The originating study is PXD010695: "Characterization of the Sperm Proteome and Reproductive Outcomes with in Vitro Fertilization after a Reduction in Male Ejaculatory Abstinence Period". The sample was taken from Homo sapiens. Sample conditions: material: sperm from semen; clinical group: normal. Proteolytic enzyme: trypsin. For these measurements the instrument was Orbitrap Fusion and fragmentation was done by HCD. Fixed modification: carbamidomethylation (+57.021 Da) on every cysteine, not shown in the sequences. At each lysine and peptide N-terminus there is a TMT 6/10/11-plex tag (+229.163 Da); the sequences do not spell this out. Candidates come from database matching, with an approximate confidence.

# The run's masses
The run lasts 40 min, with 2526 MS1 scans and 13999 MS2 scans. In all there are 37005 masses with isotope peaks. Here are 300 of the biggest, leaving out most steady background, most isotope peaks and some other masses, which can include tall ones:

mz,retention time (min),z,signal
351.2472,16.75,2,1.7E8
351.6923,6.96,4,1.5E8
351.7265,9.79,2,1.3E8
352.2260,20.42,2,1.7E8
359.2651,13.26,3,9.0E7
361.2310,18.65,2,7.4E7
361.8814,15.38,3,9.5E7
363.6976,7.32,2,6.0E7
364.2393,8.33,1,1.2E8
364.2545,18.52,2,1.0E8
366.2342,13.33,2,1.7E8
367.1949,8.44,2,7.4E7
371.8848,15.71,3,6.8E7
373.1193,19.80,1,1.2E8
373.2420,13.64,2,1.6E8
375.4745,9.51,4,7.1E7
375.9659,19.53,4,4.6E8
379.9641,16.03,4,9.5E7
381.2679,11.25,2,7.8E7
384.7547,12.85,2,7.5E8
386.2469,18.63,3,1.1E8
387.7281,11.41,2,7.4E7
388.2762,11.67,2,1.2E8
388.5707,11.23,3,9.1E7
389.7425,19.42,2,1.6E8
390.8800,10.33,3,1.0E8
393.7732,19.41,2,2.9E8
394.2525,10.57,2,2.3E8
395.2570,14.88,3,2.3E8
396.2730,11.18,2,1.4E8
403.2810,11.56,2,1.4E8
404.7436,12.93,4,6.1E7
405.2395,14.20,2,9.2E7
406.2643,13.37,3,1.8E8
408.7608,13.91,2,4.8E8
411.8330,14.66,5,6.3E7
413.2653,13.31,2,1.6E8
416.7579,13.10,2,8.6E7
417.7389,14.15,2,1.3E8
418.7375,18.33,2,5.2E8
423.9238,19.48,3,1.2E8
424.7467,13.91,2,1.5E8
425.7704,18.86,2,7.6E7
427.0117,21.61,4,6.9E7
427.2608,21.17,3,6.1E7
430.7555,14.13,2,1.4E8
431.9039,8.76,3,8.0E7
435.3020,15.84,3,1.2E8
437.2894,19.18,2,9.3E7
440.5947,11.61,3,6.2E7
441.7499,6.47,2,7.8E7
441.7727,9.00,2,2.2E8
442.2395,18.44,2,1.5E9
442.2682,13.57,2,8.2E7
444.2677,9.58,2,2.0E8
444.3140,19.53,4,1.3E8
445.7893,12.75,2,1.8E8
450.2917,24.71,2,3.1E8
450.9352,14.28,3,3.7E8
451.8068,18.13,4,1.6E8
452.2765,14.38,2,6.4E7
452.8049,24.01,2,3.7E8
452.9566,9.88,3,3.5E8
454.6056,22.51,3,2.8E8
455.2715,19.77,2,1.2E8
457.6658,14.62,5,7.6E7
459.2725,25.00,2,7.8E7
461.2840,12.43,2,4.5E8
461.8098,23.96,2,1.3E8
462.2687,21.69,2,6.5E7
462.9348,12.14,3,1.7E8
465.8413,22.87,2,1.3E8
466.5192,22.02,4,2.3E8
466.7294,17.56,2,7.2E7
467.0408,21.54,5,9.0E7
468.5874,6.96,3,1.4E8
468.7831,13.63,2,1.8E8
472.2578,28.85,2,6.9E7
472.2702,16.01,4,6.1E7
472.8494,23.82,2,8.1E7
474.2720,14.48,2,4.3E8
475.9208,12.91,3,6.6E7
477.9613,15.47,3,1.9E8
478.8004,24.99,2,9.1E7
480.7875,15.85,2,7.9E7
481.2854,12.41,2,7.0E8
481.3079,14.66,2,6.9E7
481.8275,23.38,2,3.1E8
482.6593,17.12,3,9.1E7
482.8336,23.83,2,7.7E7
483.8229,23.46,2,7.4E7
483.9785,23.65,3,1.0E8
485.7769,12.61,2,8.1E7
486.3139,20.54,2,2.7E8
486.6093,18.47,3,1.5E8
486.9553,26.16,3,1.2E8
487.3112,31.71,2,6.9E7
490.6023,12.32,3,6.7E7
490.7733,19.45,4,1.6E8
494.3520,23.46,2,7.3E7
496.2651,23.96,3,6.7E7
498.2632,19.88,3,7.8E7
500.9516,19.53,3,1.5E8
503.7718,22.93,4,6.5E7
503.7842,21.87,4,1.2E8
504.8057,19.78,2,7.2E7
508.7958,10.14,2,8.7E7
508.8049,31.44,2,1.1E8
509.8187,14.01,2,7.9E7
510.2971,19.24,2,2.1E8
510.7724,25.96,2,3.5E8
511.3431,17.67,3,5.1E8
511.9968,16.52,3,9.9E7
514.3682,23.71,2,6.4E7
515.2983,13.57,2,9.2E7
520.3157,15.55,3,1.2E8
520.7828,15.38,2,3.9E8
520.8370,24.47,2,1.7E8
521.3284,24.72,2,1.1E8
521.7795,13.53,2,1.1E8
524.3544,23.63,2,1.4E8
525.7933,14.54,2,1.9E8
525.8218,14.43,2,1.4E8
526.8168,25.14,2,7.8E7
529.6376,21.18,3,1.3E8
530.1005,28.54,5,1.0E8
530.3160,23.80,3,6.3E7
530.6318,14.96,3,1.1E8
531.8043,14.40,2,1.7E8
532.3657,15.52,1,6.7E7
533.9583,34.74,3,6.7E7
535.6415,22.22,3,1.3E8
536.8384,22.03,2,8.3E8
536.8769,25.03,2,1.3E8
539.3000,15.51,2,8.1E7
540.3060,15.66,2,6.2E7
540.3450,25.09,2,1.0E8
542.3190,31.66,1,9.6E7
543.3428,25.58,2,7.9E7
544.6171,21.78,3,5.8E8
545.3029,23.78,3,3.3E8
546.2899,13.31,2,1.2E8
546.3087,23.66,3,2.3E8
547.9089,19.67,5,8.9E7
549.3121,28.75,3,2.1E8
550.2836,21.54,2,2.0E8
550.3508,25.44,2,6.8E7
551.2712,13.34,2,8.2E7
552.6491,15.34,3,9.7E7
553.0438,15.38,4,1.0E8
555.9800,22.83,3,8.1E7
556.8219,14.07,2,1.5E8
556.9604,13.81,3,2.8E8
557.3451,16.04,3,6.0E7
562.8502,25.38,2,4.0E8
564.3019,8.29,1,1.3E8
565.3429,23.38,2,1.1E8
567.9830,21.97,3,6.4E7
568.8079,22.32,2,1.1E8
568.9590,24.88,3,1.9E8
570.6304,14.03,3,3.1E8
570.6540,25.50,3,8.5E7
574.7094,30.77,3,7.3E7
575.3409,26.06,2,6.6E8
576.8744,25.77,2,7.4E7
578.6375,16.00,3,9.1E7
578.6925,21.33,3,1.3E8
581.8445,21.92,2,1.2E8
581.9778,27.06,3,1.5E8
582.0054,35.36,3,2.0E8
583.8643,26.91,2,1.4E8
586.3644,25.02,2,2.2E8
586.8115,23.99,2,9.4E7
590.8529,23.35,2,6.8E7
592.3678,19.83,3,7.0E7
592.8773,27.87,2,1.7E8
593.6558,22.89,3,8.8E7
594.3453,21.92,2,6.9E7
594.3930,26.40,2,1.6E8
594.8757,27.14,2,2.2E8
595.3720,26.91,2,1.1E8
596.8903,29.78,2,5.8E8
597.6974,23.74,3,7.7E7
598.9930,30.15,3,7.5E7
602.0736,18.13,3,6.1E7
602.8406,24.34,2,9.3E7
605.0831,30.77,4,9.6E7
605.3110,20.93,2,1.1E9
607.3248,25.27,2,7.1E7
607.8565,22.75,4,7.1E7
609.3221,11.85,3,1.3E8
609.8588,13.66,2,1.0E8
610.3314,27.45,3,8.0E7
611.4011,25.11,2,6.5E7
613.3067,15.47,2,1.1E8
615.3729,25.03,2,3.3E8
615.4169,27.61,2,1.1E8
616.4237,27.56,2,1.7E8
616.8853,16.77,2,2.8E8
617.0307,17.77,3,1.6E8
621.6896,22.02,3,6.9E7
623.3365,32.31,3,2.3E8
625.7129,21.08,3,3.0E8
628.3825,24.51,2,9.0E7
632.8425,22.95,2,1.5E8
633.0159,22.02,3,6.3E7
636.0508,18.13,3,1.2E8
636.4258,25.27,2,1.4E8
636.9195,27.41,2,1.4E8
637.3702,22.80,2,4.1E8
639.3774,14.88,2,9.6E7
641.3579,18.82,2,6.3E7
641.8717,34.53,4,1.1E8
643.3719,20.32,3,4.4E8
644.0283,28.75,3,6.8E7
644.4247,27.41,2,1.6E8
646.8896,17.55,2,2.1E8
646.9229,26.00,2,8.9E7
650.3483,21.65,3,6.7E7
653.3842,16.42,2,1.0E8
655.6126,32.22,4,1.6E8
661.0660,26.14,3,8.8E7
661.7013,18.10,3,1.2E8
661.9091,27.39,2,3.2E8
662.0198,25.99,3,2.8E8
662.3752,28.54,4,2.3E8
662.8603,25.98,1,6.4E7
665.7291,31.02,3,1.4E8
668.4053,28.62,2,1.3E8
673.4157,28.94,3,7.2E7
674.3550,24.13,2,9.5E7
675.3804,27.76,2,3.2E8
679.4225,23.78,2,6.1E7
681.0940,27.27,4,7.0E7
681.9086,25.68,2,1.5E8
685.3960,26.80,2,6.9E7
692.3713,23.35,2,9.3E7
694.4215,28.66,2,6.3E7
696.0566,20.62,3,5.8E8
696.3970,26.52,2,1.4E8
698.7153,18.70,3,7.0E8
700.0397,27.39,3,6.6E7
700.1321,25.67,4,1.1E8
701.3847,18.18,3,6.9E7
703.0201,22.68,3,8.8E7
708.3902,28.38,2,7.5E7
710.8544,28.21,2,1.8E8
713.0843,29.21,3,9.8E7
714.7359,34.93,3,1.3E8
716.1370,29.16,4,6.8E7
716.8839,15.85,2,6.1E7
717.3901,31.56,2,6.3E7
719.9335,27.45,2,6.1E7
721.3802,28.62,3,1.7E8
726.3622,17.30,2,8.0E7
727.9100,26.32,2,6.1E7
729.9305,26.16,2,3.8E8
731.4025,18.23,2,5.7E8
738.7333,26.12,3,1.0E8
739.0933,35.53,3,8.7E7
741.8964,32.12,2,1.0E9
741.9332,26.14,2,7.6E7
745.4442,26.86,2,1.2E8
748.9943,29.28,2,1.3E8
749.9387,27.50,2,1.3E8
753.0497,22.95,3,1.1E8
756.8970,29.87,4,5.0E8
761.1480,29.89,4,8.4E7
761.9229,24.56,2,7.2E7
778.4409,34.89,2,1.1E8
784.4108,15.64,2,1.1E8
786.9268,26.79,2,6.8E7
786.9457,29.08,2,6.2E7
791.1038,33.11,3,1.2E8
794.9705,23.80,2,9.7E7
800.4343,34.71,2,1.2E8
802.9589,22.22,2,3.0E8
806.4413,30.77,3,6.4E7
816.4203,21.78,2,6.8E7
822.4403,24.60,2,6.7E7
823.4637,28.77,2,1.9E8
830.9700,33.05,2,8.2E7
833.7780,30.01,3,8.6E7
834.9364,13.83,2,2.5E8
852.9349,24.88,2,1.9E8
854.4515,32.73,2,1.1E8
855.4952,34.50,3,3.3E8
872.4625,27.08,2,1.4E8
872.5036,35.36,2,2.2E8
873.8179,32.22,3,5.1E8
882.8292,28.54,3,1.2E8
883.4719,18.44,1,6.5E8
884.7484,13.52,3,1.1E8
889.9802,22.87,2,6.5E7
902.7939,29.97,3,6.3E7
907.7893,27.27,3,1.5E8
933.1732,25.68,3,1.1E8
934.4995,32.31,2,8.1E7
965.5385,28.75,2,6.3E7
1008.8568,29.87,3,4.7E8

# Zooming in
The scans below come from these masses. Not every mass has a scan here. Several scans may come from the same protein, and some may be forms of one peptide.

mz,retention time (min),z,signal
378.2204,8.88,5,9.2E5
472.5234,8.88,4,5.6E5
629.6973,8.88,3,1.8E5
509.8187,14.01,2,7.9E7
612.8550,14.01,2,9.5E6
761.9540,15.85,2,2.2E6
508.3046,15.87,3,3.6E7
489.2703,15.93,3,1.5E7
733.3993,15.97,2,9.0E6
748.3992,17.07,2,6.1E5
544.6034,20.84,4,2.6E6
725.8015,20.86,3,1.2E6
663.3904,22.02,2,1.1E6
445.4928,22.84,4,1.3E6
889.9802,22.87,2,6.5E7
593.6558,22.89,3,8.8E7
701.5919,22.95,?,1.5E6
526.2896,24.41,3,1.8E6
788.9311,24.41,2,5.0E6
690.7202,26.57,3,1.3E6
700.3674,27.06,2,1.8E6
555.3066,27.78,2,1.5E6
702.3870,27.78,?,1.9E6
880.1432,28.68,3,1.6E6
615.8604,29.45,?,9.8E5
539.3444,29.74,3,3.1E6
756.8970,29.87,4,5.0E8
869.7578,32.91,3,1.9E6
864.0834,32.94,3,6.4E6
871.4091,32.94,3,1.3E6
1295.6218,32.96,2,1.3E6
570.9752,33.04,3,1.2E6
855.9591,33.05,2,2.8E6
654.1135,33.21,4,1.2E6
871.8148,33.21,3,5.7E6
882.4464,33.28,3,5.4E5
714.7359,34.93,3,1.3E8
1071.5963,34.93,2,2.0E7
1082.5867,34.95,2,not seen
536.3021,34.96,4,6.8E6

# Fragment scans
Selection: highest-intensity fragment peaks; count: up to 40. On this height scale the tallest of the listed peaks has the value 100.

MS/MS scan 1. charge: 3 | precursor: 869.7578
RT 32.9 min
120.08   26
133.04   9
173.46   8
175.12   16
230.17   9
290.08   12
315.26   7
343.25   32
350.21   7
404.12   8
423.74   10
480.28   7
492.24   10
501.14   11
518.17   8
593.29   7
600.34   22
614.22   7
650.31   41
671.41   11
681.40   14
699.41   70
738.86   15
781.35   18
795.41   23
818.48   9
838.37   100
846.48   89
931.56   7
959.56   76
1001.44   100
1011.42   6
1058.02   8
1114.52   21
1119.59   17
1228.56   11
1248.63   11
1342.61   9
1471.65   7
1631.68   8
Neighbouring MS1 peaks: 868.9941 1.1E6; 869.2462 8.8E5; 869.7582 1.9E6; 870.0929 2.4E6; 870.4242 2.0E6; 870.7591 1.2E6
Peptide call: LPCVFICENNLYGM[Oxidation]GTSTER selected as M+1, probability 0.90
Labelled peaks:
imm F	120.08
imm C(cam)	133.04
y1	175.12
intact tag	230.17
int CE	290.08
a1	315.26
b1	343.25
int CEN	404.12
y4	492.24
int CENN	518.17
y5	593.29
b3	600.34
y6	650.31
a4	671.41
b4-H2O	681.40
b4	699.41
a5	818.48
b5	846.48
a6	931.56
b6	959.56
b7	1119.59
b8	1248.63

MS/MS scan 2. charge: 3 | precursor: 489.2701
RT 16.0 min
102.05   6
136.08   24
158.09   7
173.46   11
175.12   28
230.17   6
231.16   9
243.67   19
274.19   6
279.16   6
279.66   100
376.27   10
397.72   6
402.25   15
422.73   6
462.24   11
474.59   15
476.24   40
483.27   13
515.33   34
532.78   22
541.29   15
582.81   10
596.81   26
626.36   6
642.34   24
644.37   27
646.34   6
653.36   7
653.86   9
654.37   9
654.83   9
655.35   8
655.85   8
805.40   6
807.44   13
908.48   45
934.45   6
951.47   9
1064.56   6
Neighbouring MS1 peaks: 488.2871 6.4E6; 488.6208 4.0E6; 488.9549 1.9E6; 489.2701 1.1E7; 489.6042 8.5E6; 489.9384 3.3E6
Peptide call: RGDTYELQVR, probability 0.99
Labelled peaks:
imm E	102.05
imm Y	136.08
y1-NH3	158.09
y1	175.12
intact tag	230.17
y2	274.19
b3++	279.66
y3	402.25
b6++	476.24
prec-H2O+++	483.27
y4	515.33
b7++	532.78
b3-NH3	541.29
b8++	596.81
y5-H2O	626.36
b4-NH3	642.34
y5	644.37
b9++	646.34
b5-NH3	805.40
y6	807.44
y7	908.48
b6-NH3	934.45
b6	951.47
b7	1064.56

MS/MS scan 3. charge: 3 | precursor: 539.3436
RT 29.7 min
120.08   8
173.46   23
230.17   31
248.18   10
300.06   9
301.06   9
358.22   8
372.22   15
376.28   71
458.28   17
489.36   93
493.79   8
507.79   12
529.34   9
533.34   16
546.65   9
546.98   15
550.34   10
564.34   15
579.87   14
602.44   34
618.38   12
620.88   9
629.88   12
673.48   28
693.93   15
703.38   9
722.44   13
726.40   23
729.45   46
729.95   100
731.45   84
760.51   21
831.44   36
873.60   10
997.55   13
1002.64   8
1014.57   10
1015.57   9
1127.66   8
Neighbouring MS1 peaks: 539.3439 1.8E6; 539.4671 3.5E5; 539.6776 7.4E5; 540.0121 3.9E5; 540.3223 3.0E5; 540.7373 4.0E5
Peptide call: IDREISAILK, probability 0.99
Labelled peaks:
intact tag	230.17
b4++	372.22
y1	376.28
b2	458.28
y2	489.36
b7++	507.79
prec-H2O+++	533.34
b8++	564.34
y8++	579.87
y3	602.44
b9++	620.88
y4	673.48
b4-NH3	726.40
y5	760.51
y6	873.60
b7-NH3	997.55
y7	1002.64
b7	1014.57
b8	1127.66

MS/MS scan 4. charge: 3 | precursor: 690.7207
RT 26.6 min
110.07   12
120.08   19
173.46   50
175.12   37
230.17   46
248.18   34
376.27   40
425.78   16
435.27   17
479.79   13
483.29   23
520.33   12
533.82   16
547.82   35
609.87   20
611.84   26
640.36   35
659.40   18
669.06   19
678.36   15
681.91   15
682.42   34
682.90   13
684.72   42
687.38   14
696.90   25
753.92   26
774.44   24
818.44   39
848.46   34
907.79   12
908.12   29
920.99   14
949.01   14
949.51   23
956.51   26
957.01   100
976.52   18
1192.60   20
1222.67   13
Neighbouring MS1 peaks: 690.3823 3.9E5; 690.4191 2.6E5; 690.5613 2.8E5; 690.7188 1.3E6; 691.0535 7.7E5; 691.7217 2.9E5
Peptide call: KGSFSEQGINEFLR, probability 0.99
Labelled peaks:
imm F	120.08
y1	175.12
intact tag	230.17
y3	435.27
b5++	483.29
b6++	547.82
b7++	611.84
b8++	640.36
y5	678.36
prec-H2O+++	684.72
b9++	696.90
b10++	753.92
b11++	818.44
y7	848.46
y8	976.52
y10	1192.60
b7	1222.67

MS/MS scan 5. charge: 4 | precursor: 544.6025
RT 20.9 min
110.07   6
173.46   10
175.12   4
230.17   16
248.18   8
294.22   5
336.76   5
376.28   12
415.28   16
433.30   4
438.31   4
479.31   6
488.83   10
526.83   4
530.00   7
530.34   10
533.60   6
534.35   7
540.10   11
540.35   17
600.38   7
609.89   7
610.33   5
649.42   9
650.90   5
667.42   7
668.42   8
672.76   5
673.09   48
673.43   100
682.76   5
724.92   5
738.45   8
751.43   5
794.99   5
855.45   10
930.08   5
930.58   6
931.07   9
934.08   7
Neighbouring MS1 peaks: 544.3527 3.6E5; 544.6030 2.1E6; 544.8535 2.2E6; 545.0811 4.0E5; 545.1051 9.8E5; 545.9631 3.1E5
Peptide call: KIEQELTAAKK, probability 0.99
Labelled peaks:
intact tag	230.17
b1++	294.22
y1	376.28
b3++	415.28
y4++	438.31
b4++	479.31
y5++	488.83
y10+++	530.34
prec-H2O++++	540.10
prec-NH3++++	540.35
b6++	600.38
y7++	609.89
b7++	650.90
y9++	738.45
y10++	794.99

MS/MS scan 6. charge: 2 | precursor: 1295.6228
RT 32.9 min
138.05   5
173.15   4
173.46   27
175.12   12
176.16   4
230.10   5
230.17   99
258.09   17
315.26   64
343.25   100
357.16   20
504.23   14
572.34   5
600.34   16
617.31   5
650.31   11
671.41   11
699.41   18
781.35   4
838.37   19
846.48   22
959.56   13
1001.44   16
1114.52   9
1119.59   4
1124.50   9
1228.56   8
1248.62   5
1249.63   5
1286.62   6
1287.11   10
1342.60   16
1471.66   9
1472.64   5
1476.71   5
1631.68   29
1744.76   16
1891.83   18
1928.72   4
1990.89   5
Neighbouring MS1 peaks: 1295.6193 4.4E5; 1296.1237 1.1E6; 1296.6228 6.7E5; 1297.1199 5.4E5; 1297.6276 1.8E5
Peptide call: LPCVFICENNLYGMGTSTER, probability 0.99
Labelled peaks:
y1	175.12
int PC-CO	230.10
intact tag	230.17
int PC	258.09
a1	315.26
b1	343.25
int PCV	357.16
int PCVF	504.23
a3	572.34
b3	600.34
int PCVFI	617.31
y6	650.31
a4	671.41
b4	699.41
y7	781.35
y8	838.37
b5	846.48
b6	959.56
y9	1001.44
y10	1114.52
b7	1119.59
y19++	1124.50
y11	1228.56
b8	1248.62
b8 M+1	1249.63
prec-H2O++	1286.62
prec-NH3++	1287.11
y12	1342.60
y13	1471.66
b10	1476.71
y14	1631.68
y15	1744.76
y16	1891.83
y17	1990.89

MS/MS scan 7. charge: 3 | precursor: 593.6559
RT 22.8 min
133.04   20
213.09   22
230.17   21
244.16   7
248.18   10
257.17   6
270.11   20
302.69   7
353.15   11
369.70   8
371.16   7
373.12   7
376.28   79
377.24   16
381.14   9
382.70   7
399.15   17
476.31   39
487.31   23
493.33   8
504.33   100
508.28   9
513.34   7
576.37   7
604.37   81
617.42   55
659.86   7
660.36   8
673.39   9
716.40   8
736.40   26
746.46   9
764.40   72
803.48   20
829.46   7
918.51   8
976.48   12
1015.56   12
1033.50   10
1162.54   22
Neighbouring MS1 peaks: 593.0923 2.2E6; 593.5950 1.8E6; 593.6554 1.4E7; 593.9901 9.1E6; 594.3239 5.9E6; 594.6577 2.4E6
Peptide call: FVQCPDGELQK, probability 0.99
Labelled peaks:
imm C(cam)	133.04
int PD	213.09
intact tag	230.17
y2-NH3++	244.16
int PDG	270.11
int CPD	373.12
y1	376.28
b1	377.24
int PDGE	399.15
b2	476.31
y2-NH3	487.31
y2	504.33
y7++	508.28
a3	576.37
b3	604.37
y3	617.42
a4	736.40
y4	746.46
b4	764.40
y5	803.48
y6	918.51
b6	976.48
y7	1015.56
b7	1033.50
b8	1162.54

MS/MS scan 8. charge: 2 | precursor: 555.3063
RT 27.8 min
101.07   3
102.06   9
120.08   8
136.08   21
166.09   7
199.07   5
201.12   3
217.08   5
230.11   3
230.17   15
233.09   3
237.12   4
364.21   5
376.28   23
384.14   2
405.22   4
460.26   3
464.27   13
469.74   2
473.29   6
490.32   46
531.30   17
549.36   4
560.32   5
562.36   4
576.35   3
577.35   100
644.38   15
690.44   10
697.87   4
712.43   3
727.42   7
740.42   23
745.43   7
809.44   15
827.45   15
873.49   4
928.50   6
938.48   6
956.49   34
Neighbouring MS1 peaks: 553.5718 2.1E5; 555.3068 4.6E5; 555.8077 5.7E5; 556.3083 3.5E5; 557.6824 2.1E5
Peptide call: TEALTQAF, probability 0.85
Labelled peaks:
imm Q	101.07
imm E	102.06
imm F	120.08
y1	166.09
intact tag	230.17
y2	237.12
b2	460.26
b3	531.30
b4	644.38
b5-H2O	727.42
b5	745.43
b6	873.49

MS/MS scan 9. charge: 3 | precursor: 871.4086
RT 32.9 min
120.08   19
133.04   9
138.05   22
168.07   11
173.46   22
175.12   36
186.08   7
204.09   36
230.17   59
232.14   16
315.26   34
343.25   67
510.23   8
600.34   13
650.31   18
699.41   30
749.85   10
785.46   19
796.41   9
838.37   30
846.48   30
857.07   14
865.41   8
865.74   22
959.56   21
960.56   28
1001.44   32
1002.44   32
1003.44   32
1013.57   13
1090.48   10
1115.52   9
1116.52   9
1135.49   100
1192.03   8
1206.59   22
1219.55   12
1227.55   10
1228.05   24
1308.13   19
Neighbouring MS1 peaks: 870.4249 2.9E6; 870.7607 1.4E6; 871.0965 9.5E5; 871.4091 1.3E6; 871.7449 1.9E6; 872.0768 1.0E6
Peptide call: LPCVFICENNLYGMGTSTER with a sodium ion in place of a proton (+21.982 Da) (unlocalised), probability 0.40
Labelled peaks:
imm F	120.08
imm C(cam)	133.04
y1	175.12
intact tag	230.17
a1	315.26
b1	343.25
b3	600.34
y6	650.31
b4	699.41
y8	838.37
b5	846.48
prec-H2O+++	865.41
prec-NH3+++	865.74
b6	959.56
y9	1001.44
y9 M+1	1002.44
y9 M+2	1003.44
y19++	1135.49

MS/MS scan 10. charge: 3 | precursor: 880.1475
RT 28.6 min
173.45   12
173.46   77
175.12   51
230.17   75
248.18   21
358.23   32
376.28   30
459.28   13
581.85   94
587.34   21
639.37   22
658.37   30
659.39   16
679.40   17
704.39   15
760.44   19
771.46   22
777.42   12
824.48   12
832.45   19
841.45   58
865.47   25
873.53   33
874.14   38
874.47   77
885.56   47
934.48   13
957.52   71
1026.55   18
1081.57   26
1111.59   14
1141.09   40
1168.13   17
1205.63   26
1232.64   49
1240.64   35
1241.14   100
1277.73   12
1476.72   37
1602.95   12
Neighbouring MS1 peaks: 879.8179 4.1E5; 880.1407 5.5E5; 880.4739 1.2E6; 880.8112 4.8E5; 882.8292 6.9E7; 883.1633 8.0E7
Peptide call: QTQALADQFEDKTTSVLER, probability 0.90
Labelled peaks:
y1	175.12
intact tag	230.17
b1	358.23
b2	459.28
y8++	581.85
b3	587.34
y9++	639.37
b4	658.37
y6	704.39
b5	771.46
y11++	777.42
b6-H2O	824.48
y12-H2O++	832.45
y12++	841.45
prec-H2O+++	874.14
prec-NH3+++	874.47
y14++	934.48
b7	957.52
y16++	1026.55
y17-H2O++	1081.57
b16++	1111.59
y18++	1141.09
b17++	1168.13
b9	1232.64
y9	1277.73
b11	1476.72

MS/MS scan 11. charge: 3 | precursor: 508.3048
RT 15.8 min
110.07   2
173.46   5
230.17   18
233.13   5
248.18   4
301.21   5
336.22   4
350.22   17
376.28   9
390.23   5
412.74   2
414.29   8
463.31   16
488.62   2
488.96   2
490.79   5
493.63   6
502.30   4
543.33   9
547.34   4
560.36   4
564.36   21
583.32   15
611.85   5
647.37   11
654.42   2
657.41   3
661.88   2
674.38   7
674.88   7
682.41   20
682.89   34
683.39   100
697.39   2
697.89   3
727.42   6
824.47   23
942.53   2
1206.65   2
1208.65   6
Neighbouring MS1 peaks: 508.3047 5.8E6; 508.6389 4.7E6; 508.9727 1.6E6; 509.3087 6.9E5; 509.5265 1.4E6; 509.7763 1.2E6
Peptide call: ALERPYTSK, probability 0.99
Labelled peaks:
intact tag	230.17
b1	301.21
b4++	350.22
y1	376.28
b5-NH3++	390.23
y5++	412.74
b2	414.29
y2	463.31
y6++	490.79
prec-H2O+++	502.30
b3	543.33
y3	564.36
y8++	611.85
b4-NH3	682.41
y4	727.42
y5	824.47
b6-NH3	942.53

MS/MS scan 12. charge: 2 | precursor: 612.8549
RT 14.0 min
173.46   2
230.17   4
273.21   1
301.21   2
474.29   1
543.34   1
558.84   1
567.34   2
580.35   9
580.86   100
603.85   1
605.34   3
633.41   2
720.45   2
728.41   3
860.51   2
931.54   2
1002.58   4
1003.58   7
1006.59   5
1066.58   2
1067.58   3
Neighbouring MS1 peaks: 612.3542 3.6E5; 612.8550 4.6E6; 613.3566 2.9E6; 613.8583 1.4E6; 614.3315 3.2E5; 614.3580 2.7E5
Peptide call: AGM[Oxidation]SSLKG, probability 0.90
Labelled peaks:
intact tag	230.17
a1	273.21
b1	301.21
prec-CH4SO++	580.86
prec-H2O++	603.85
y4	633.41
y5	720.45
b6-CH4SO	728.41
y7-CH4SO	860.51

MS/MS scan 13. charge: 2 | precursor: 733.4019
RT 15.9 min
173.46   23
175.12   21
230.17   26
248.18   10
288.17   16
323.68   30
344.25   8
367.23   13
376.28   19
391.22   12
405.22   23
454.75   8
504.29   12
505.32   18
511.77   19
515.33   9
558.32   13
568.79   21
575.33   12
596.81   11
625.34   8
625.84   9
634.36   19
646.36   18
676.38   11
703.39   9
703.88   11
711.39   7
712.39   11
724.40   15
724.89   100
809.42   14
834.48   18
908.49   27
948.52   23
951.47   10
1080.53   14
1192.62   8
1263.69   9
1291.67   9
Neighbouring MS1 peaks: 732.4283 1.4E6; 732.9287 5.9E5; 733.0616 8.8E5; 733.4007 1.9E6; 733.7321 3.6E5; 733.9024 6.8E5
The same neutral mass as scan 2, at another charge and at about the same time. Recurring here: scan 2's b6, b8++, y1, y4 and y7.
Peptide call: RGDTYELQVR, probability 0.99
Labelled peaks:
y1	175.12
intact tag	230.17
y7++	454.75
y4	515.33
b3	558.32
b8++	596.81
prec-H2O++	724.40
prec-NH3++	724.89
y7	908.49
b6	951.47
y9	1080.53
b8	1192.62
a9	1263.69
b9	1291.67

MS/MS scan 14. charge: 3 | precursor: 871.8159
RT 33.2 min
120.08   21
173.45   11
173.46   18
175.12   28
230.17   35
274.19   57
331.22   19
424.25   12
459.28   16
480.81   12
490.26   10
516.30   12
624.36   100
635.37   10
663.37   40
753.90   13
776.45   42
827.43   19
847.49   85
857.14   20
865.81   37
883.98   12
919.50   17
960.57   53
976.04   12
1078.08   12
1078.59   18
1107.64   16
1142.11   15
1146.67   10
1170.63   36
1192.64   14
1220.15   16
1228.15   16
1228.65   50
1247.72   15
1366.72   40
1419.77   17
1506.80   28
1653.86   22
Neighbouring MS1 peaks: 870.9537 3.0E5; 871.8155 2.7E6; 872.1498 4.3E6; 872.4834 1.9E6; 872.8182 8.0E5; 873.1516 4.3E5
Peptide call: TQGFLALFSGDTGEIKSEVR, probability 0.99
Labelled peaks:
imm F	120.08
y1	175.12
intact tag	230.17
y2	274.19
b1	331.22
b2	459.28
y6++	480.81
y4	490.26
b3	516.30
y9++	624.36
a4	635.37
b4	663.37
y12++	753.90
b5	776.45
y13++	827.43
b6	847.49
prec-H2O+++	865.81
y14++	883.98
y15++	919.50
b7	960.57
y16++	976.04
y18++	1078.08
y18++ M+1	1078.59
b8	1107.64
y19++	1142.11
y8	1146.67
b18++	1170.63
b19++	1220.15
y9	1247.72
b11	1366.72
y11	1419.77
y12	1506.80

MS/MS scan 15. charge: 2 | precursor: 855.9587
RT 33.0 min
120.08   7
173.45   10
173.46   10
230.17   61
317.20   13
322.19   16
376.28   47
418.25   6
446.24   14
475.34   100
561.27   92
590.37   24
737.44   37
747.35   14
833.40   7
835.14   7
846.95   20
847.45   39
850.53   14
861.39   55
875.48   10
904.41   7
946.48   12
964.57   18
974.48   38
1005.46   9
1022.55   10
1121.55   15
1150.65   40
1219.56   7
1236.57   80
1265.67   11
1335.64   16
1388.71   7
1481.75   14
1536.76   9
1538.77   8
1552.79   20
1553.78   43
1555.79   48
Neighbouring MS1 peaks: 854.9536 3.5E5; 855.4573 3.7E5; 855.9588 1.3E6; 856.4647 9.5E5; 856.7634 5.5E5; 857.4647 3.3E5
Peptide call: SEDWNIFDVK, probability 0.99
Labelled peaks:
imm F	120.08
intact tag	230.17
b1	317.20
y1	376.28
a2	418.25
b2	446.24
y2	475.34
b3	561.27
y3	590.37
y4	737.44
b4	747.35
a5	833.40
prec-H2O++	846.95
prec-NH3++	847.45
y5	850.53
b5	861.39
a6	946.48
y6	964.57
b6	974.48
b7	1121.55
y7	1150.65
b8-NH3	1219.56
b8	1236.57
y8	1265.67
b9	1335.64

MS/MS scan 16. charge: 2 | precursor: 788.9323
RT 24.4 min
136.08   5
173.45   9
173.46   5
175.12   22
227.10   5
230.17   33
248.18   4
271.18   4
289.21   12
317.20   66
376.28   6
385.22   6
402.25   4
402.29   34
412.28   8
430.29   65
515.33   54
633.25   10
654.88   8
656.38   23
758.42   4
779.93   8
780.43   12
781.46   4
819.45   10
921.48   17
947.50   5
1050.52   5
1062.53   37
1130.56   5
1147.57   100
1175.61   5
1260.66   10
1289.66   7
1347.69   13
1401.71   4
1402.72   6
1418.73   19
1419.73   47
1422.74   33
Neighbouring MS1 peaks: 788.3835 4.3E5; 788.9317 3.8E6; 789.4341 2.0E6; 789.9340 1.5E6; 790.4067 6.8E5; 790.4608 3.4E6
Peptide call: SIPEYQDINLR, probability 0.99
Labelled peaks:
imm Y	136.08
y1	175.12
int PE	227.10
intact tag	230.17
y2-NH3	271.18
a1	289.21
b1	317.20
y3-NH3	385.22
y3	402.25
a2	402.29
b2-H2O	412.28
b2	430.29
y4	515.33
int PEYQD	633.25
b4	656.38
y6	758.42
prec-H2O++	779.93
prec-H2O++ M+1	780.43
b5	819.45
y7	921.48
b6	947.50
y8	1050.52
b7	1062.53
y9-NH3	1130.56
y9	1147.57
b8	1175.61
y10	1260.66
b9	1289.66

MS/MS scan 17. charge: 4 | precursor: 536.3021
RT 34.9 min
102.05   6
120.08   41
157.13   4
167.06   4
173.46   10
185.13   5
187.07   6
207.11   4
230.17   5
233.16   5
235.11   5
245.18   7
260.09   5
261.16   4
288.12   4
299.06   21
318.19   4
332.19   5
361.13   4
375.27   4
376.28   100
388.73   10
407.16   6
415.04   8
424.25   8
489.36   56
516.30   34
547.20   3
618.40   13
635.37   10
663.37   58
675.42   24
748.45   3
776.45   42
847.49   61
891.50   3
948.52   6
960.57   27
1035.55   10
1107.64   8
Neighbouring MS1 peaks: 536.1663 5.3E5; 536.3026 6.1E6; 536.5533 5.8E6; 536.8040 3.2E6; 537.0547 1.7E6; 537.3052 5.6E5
Compared with scan 14, this peptide measures about 471.25 Da lighter. Shared peaks include scan 14's b3, b4, b5, b6, b7 and b8. Shifted by that mass, divided by the ion's charge: scan 14's y6++ to 245.18 (y2++ here), y8 to 675.42 (y4 here), y11 to 948.52 (y7 here), y12 to 1035.55 (y8 here).
Peptide call: TQGFLALFSGDTGEIK, probability 0.99
Labelled peaks:
imm E	102.05
imm F	120.08
int LA-CO	157.13
int LA	185.13
int GE	187.07
int FS-CO	207.11
intact tag	230.17
int FL-CO	233.16
int FS	235.11
y2++	245.18
int SGD	260.09
int FL	261.16
int TGE	288.12
int SGDT	361.13
y1	376.28
int FSGD	407.16
y2	489.36
b3	516.30
y3	618.40
a4	635.37
b4	663.37
y4	675.42
a5	748.45
b5	776.45
b6	847.49
y6	891.50
y7	948.52
b7	960.57
y8	1035.55
b8	1107.64

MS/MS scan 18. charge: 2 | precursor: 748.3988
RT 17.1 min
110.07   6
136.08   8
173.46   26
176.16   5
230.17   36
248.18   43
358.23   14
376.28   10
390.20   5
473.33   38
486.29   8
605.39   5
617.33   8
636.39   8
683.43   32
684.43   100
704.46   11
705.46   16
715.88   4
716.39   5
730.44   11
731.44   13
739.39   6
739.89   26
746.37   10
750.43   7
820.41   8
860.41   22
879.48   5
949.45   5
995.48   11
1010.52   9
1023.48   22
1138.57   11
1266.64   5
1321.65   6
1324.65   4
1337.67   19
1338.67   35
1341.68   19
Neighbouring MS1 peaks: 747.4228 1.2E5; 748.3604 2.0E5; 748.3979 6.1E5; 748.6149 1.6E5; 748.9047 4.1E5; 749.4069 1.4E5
Peptide call: QQMENYPK, probability 0.90
Labelled peaks:
imm Y	136.08
intact tag	230.17
b1	358.23
y1	376.28
y2	473.33
b2	486.29
b3	617.33
y3	636.39
prec-H2O++	739.39
prec-NH3++	739.89
b4	746.37
y4	750.43
b5	860.41
y5	879.48
a6	995.48
y6	1010.52
b6	1023.48
y7	1138.57

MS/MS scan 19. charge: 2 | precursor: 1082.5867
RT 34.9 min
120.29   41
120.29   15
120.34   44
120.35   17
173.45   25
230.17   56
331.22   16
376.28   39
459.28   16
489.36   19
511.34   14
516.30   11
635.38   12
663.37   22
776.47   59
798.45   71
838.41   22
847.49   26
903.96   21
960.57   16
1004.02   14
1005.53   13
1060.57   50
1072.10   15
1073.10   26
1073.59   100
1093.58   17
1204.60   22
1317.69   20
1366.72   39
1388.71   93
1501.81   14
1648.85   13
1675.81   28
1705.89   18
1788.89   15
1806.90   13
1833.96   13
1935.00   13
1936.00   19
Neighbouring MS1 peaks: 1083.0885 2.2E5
Against scan 17, this peptide measures about 21.98 Da heavier. Recurring here: that scan's b3, b4, b6, b7, y1 and y2.
Peptide call: TQGFLALFSGDTGEIK with a sodium ion in place of a proton (+21.982 Da) (unlocalised), probability 0.90
Labelled peaks:
intact tag	230.17
b1	331.22
y1	376.28
b2	459.28
y2	489.36
b3	516.30
a4	635.38
b4	663.37
y5	776.47
b6	847.49
b7	960.57
prec-H2O++	1073.59
y9	1204.60
y10	1317.69
b11	1388.71
y12	1501.81
b14	1675.81
y14	1705.89
b15	1788.89
y15	1833.96

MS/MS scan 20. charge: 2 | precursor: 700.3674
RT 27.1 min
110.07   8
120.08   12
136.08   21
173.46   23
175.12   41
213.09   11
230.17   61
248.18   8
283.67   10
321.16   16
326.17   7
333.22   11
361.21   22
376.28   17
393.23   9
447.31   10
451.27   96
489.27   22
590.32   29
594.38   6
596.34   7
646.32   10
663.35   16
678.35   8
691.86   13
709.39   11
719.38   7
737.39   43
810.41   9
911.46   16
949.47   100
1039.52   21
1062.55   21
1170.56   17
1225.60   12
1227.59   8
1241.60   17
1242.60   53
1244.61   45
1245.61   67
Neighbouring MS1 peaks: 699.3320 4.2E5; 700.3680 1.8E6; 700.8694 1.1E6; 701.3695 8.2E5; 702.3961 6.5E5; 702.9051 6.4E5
Peptide call: MQTFPDLYR, probability 0.99
Labelled peaks:
imm F	120.08
imm Y	136.08
y1	175.12
int PD	213.09
intact tag	230.17
y2-NH3	321.16
int PDL	326.17
a1	333.22
b1	361.21
y3	451.27
b2	489.27
b3	590.32
y5-NH3	646.32
y5	663.35
prec-NH3++	691.86
a4	709.39
b4-H2O	719.38
b4	737.39
y6	810.41
y7	911.46
b6	949.47
y8	1039.52
b7	1062.55

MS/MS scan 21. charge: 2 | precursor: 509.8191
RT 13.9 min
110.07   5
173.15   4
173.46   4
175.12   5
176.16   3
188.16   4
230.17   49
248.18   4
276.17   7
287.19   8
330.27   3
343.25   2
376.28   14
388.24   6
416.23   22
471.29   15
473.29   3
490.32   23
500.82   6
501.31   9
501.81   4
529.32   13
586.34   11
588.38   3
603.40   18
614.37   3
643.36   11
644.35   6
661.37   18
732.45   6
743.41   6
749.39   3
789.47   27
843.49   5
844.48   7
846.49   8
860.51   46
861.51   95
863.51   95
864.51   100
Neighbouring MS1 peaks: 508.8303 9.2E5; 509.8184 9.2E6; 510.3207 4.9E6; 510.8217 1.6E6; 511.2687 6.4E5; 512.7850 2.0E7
Peptide call: no peptide assigned

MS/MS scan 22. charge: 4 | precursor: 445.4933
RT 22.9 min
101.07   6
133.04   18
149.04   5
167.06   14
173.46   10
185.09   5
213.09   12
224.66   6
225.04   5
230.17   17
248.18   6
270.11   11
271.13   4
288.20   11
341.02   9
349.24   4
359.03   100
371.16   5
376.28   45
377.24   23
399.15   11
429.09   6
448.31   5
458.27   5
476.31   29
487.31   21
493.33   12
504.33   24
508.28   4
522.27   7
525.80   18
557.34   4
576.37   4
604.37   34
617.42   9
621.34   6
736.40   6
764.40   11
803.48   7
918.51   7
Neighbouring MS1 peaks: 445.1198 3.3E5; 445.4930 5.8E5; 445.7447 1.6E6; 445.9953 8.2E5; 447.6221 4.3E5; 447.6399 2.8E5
Same neutral mass as scan 7, in a different charge state and at about the same time. The peaks in common include scan 7's b3, b4, y1, y2, y3, y5, y6 and y7++.
Peptide call: FVQCPDGELQK, probability 0.99
Labelled peaks:
imm Q	101.07
imm C(cam)	133.04
int PD-CO	185.09
int PD	213.09
intact tag	230.17
int PDG	270.11
a1	349.24
y1	376.28
b1	377.24
int PDGE	399.15
a2	448.31
b2	476.31
y2-NH3	487.31
y2	504.33
y7++	508.28
a3	576.37
b3	604.37
y3	617.42
a4	736.40
b4	764.40
y5	803.48
y6	918.51

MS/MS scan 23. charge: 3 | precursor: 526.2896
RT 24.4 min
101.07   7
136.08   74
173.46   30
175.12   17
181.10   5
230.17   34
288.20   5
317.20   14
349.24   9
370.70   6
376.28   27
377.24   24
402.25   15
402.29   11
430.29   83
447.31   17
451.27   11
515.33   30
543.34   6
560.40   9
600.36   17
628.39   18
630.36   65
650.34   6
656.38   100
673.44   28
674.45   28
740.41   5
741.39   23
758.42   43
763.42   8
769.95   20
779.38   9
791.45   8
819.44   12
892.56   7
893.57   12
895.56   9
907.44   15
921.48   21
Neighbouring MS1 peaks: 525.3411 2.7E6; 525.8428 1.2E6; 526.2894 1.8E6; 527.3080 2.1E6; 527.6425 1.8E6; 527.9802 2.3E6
The same neutral mass as scan 16, in a different charge state and at about the same time. The peaks in common include scan 16's b2, b4, b5, y1, y3, y4, y6 and y7.
Peptide call: SIPEYQDINLR, probability 0.99
Labelled peaks:
imm Q	101.07
imm Y	136.08
y1	175.12
intact tag	230.17
y2	288.20
b1	317.20
y6-H2O++	370.70
y3	402.25
a2	402.29
b2	430.29
y4	515.33
a4	628.39
y5	630.36
b4	656.38
y6-H2O	740.41
y6-NH3	741.39
y6	758.42
a5	791.45
b5	819.44
y7	921.48

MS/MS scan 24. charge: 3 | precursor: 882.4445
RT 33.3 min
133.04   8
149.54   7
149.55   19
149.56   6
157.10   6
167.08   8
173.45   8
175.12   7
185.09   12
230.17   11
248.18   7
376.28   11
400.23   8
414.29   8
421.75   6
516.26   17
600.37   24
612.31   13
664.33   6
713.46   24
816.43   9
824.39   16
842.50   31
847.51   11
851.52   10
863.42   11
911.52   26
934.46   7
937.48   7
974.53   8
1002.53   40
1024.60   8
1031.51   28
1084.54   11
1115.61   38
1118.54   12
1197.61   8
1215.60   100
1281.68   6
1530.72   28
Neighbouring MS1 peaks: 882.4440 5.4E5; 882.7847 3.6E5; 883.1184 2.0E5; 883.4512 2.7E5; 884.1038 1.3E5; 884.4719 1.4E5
Peptide call: AIWIECLPSMPSPAGSQELSSR, probability 0.99
Labelled peaks:
imm C(cam)	133.04
int PS-CO	157.10
int PS-H2O	167.08
y1	175.12
int PS	185.09
intact tag	230.17
b2	414.29
y10++	516.26
b3	600.37
b4	713.46
b5	842.50
y8	863.42
y9	934.46
a6	974.53
b6	1002.53
y10	1031.51
b7	1115.61
y11	1118.54
y12	1215.60
b9-H2O	1281.68
y15	1530.72

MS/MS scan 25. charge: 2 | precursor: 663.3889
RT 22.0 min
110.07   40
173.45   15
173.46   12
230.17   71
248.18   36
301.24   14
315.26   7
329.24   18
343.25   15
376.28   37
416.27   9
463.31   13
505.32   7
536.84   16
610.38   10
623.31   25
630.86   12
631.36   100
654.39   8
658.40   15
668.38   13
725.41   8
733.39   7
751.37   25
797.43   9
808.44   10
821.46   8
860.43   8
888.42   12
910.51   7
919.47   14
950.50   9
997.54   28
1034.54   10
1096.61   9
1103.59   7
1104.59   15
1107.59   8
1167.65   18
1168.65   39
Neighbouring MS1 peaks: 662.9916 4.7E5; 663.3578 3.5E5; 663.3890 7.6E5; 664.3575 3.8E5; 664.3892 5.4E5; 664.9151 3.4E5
Peptide call: VSLEYEK, probability 0.99
Labelled peaks:
intact tag	230.17
a1	301.24
b1	329.24
y1	376.28
b2	416.27
y2	505.32
prec-H2O++	654.39
b4	658.40
y3	668.38
y4	797.43
b5	821.46
y5	910.51
b6	950.50
y6	997.54

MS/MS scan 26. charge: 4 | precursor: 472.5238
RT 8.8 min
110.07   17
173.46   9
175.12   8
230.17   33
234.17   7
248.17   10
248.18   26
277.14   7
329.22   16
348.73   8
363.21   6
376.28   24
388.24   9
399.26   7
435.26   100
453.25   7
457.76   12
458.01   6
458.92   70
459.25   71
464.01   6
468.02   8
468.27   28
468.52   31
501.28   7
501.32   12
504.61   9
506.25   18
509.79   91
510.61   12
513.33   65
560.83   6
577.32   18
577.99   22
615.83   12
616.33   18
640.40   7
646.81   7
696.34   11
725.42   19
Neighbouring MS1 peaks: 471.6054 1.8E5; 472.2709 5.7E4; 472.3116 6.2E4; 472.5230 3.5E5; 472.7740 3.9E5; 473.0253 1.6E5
Peptide call: TGLRPDHRPDHK, probability 0.99
Labelled peaks:
imm H	110.07
intact tag	230.17
b4++	329.22
y4++	363.21
y1	376.28
b2	388.24
b6++	435.26
b10+++	458.92
b10+++ M+1	459.25
prec-H2O++++	468.02
prec-NH3++++	468.27
prec-NH3++++ M+1	468.52
y6-NH3++	501.28
b3	501.32
b11+++	504.61
int RPDH	506.25
y6++	509.79
y2	513.33
y8++	615.83
y8++ M+1	616.33
b4-NH3	640.40
y4	725.42

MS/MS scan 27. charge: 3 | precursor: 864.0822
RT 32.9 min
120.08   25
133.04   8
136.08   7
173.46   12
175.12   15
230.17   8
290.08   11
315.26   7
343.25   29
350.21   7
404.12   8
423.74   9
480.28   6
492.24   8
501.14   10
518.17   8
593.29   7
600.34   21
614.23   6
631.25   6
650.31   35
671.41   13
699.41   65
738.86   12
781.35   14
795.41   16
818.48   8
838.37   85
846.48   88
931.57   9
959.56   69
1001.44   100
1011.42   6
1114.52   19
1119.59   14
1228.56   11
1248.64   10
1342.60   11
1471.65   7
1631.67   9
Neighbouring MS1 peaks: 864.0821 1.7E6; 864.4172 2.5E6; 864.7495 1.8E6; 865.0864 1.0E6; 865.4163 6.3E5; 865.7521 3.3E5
The same neutral mass as scan 6, in a different charge state and at about the same time. The peaks in common include that scan's y7, y8, y9, y10, y11, y12, y13 and y14.
Peptide call: LPCVFICENNLYGMGTSTER, probability 0.99
Labelled peaks:
imm F	120.08
imm C(cam)	133.04
imm Y	136.08
y1	175.12
intact tag	230.17
int CE	290.08
a1	315.26
b1	343.25
int CEN	404.12
y4	492.24
int CENN	518.17
y5	593.29
b3	600.34
y6	650.31
a4	671.41
b4	699.41
y7	781.35
a5	818.48
y8	838.37
b5	846.48
a6	931.57
b6	959.56
y9	1001.44
y10	1114.52
b7	1119.59
y11	1228.56
b8	1248.64
y12	1342.60
y13	1471.65
y14	1631.67

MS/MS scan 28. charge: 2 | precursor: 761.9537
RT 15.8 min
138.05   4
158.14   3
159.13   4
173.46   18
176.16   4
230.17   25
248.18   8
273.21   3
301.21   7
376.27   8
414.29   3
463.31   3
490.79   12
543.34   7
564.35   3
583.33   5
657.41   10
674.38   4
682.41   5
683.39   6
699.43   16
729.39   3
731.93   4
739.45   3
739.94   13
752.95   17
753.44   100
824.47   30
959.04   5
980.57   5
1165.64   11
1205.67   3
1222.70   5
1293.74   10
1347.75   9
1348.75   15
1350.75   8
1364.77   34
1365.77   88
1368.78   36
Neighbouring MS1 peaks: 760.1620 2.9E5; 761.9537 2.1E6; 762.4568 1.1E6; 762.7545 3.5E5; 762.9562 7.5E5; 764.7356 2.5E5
The same neutral mass as scan 11, at another charge and at about the same time. Recurring here: that scan's b1, b2, b3, y1, y2, y3, y5 and y6++.
Peptide call: ALERPYTSK, probability 0.99
Labelled peaks:
intact tag	230.17
a1	273.21
b1	301.21
y1	376.27
b2	414.29
y2	463.31
y6++	490.79
b3	543.34
y3	564.35
b4-NH3	682.41
b4	699.43
prec-H2O++	752.95
prec-NH3++	753.44
y5	824.47
y6	980.57
y8-NH3	1205.67
y8	1222.70

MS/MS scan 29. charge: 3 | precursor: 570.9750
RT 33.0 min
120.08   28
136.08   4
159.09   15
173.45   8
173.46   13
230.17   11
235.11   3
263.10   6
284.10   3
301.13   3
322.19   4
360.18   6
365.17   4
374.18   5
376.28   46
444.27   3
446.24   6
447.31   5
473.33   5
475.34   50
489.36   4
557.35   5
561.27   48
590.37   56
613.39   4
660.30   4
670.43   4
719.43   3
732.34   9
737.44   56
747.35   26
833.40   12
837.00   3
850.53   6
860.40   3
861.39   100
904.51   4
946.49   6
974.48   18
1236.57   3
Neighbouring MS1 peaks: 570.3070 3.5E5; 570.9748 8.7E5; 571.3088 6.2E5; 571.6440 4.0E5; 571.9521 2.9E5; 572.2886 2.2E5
Same neutral mass as scan 15, in a different charge state and at about the same time. Recurring here: that scan's b5, b6, b8, y1, y2, y3, y4 and y5.
Peptide call: SEDWNIFDVK, probability 0.99
Labelled peaks:
imm F	120.08
imm W	159.09
intact tag	230.17
int FD-CO	235.11
int FD	263.10
int WN	301.13
y1	376.28
b2	446.24
y2	475.34
b3	561.27
y3	590.37
y4-H2O	719.43
y4	737.44
b4	747.35
a5	833.40
y5	850.53
b5	861.39
a6	946.49
b6	974.48
b8	1236.57

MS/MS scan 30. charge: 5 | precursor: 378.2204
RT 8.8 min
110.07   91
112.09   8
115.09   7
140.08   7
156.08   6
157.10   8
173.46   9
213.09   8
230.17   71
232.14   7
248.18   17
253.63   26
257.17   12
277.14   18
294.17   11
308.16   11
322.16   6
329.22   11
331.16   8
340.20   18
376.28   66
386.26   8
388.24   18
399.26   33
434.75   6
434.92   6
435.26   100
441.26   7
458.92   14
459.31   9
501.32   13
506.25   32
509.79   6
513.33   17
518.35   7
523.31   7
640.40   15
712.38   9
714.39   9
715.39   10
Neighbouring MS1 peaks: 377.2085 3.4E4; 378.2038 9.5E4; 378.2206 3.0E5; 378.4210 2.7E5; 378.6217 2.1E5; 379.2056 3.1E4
The same neutral mass as scan 26, at another charge and at about the same time. Recurring here: scan 26's b2, b3, b4++, b6++, b10+++, y1, y2 and y6++.
Peptide call: TGLRPDHRPDHK, probability 0.99
Labelled peaks:
imm H	110.07
imm R-NH3	112.09
int PD	213.09
intact tag	230.17
y2++	257.17
int HR	294.17
b4++	329.22
y6+++	340.20
y1	376.28
b2	388.24
b6++	435.26
y5++	441.26
b10+++	458.92
b3	501.32
int RPDH	506.25
y6++	509.79
y2	513.33
b4-NH3	640.40

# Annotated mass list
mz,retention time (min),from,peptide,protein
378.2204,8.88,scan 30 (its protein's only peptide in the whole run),TGLRPDHRPDHK,TSSK2 (rests on one peptide)
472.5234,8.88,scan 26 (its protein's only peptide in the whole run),TGLRPDHRPDHK,TSSK2 (rests on one peptide)
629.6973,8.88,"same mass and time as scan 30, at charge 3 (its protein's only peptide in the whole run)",TGLRPDHRPDHK,TSSK2 (rests on one peptide)
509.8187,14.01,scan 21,not assigned,-
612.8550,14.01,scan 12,AGM[Oxidation]SSLKG,CCT6A
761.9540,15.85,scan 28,ALERPYTSK,NANS
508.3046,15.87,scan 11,ALERPYTSK,NANS
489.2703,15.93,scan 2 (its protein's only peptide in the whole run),RGDTYELQVR,MAGT1 (rests on one peptide)
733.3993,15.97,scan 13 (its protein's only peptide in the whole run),RGDTYELQVR,MAGT1 (rests on one peptide)
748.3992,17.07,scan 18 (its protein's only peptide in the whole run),QQMENYPK,CD63 (rests on one peptide)
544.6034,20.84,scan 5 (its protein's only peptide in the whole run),KIEQELTAAKK,CHMP4B (rests on one peptide)
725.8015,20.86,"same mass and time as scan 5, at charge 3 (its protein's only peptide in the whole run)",KIEQELTAAKK,CHMP4B (rests on one peptide)
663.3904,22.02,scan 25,VSLEYEK,CCT6A (or a close relative)
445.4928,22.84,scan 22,FVQCPDGELQK,RUVBL2
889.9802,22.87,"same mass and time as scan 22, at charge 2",FVQCPDGELQK,RUVBL2
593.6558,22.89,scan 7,FVQCPDGELQK,RUVBL2
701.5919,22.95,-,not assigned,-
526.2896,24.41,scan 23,SIPEYQDINLR,HLCS
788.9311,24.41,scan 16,SIPEYQDINLR,HLCS
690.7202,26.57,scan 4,KGSFSEQGINEFLR,PDIA6
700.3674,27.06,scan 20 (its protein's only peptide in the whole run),MQTFPDLYR,SLC25A15 (rests on one peptide)
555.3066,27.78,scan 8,TEALTQAF,RUVBL2
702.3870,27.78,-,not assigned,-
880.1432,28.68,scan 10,QTQALADQFEDKTTSVLER,TTC27
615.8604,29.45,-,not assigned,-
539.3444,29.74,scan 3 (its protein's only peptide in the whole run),IDREISAILK,CMBL (rests on one peptide)
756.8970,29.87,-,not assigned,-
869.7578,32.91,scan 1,LPCVFICENNLYGM[Oxidation]GTSTER selected as M+1,PDHA2
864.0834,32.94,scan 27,LPCVFICENNLYGMGTSTER,PDHA2
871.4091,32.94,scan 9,LPCVFICENNLYGMGTSTER with a sodium ion in place of a proton (+21.982 Da) (unlocalised) (only a guess),"PDHA2, if the peptide is right"
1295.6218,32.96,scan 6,LPCVFICENNLYGMGTSTER,PDHA2
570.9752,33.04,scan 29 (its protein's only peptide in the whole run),SEDWNIFDVK,CABCOCO1 (rests on one peptide)
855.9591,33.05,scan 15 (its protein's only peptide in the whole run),SEDWNIFDVK,CABCOCO1 (rests on one peptide)
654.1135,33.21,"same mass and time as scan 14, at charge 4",TQGFLALFSGDTGEIKSEVR,RUVBL2
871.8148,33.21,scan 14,TQGFLALFSGDTGEIKSEVR,RUVBL2
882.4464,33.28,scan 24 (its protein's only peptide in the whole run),AIWIECLPSMPSPAGSQELSSR,ZNF185 (rests on one peptide)
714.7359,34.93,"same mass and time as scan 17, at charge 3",TQGFLALFSGDTGEIK,RUVBL2
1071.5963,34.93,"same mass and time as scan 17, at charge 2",TQGFLALFSGDTGEIK,RUVBL2
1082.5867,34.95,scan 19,"TQGFLALFSGDTGEIK, carrying a sodium ion in place of a proton (+21.982 Da) at an undetermined site",RUVBL2
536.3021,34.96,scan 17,TQGFLALFSGDTGEIK,RUVBL2

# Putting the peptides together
- Scans 7, 8, 14, 17, 19 and 22: 4 peptides of RuvB-like 2 (RUVBL2, Q9Y230). These scans cover residues 116-123, 224-234 and 254-273 of its 463 residues.
- Scans 12 and 25: 2 peptides of T-complex protein 1 subunit zeta (CCT6A, P40227). These scans cover residues 235-241 and 524-531 of its 531 residues. 1 of the peptides could also come from a close relative.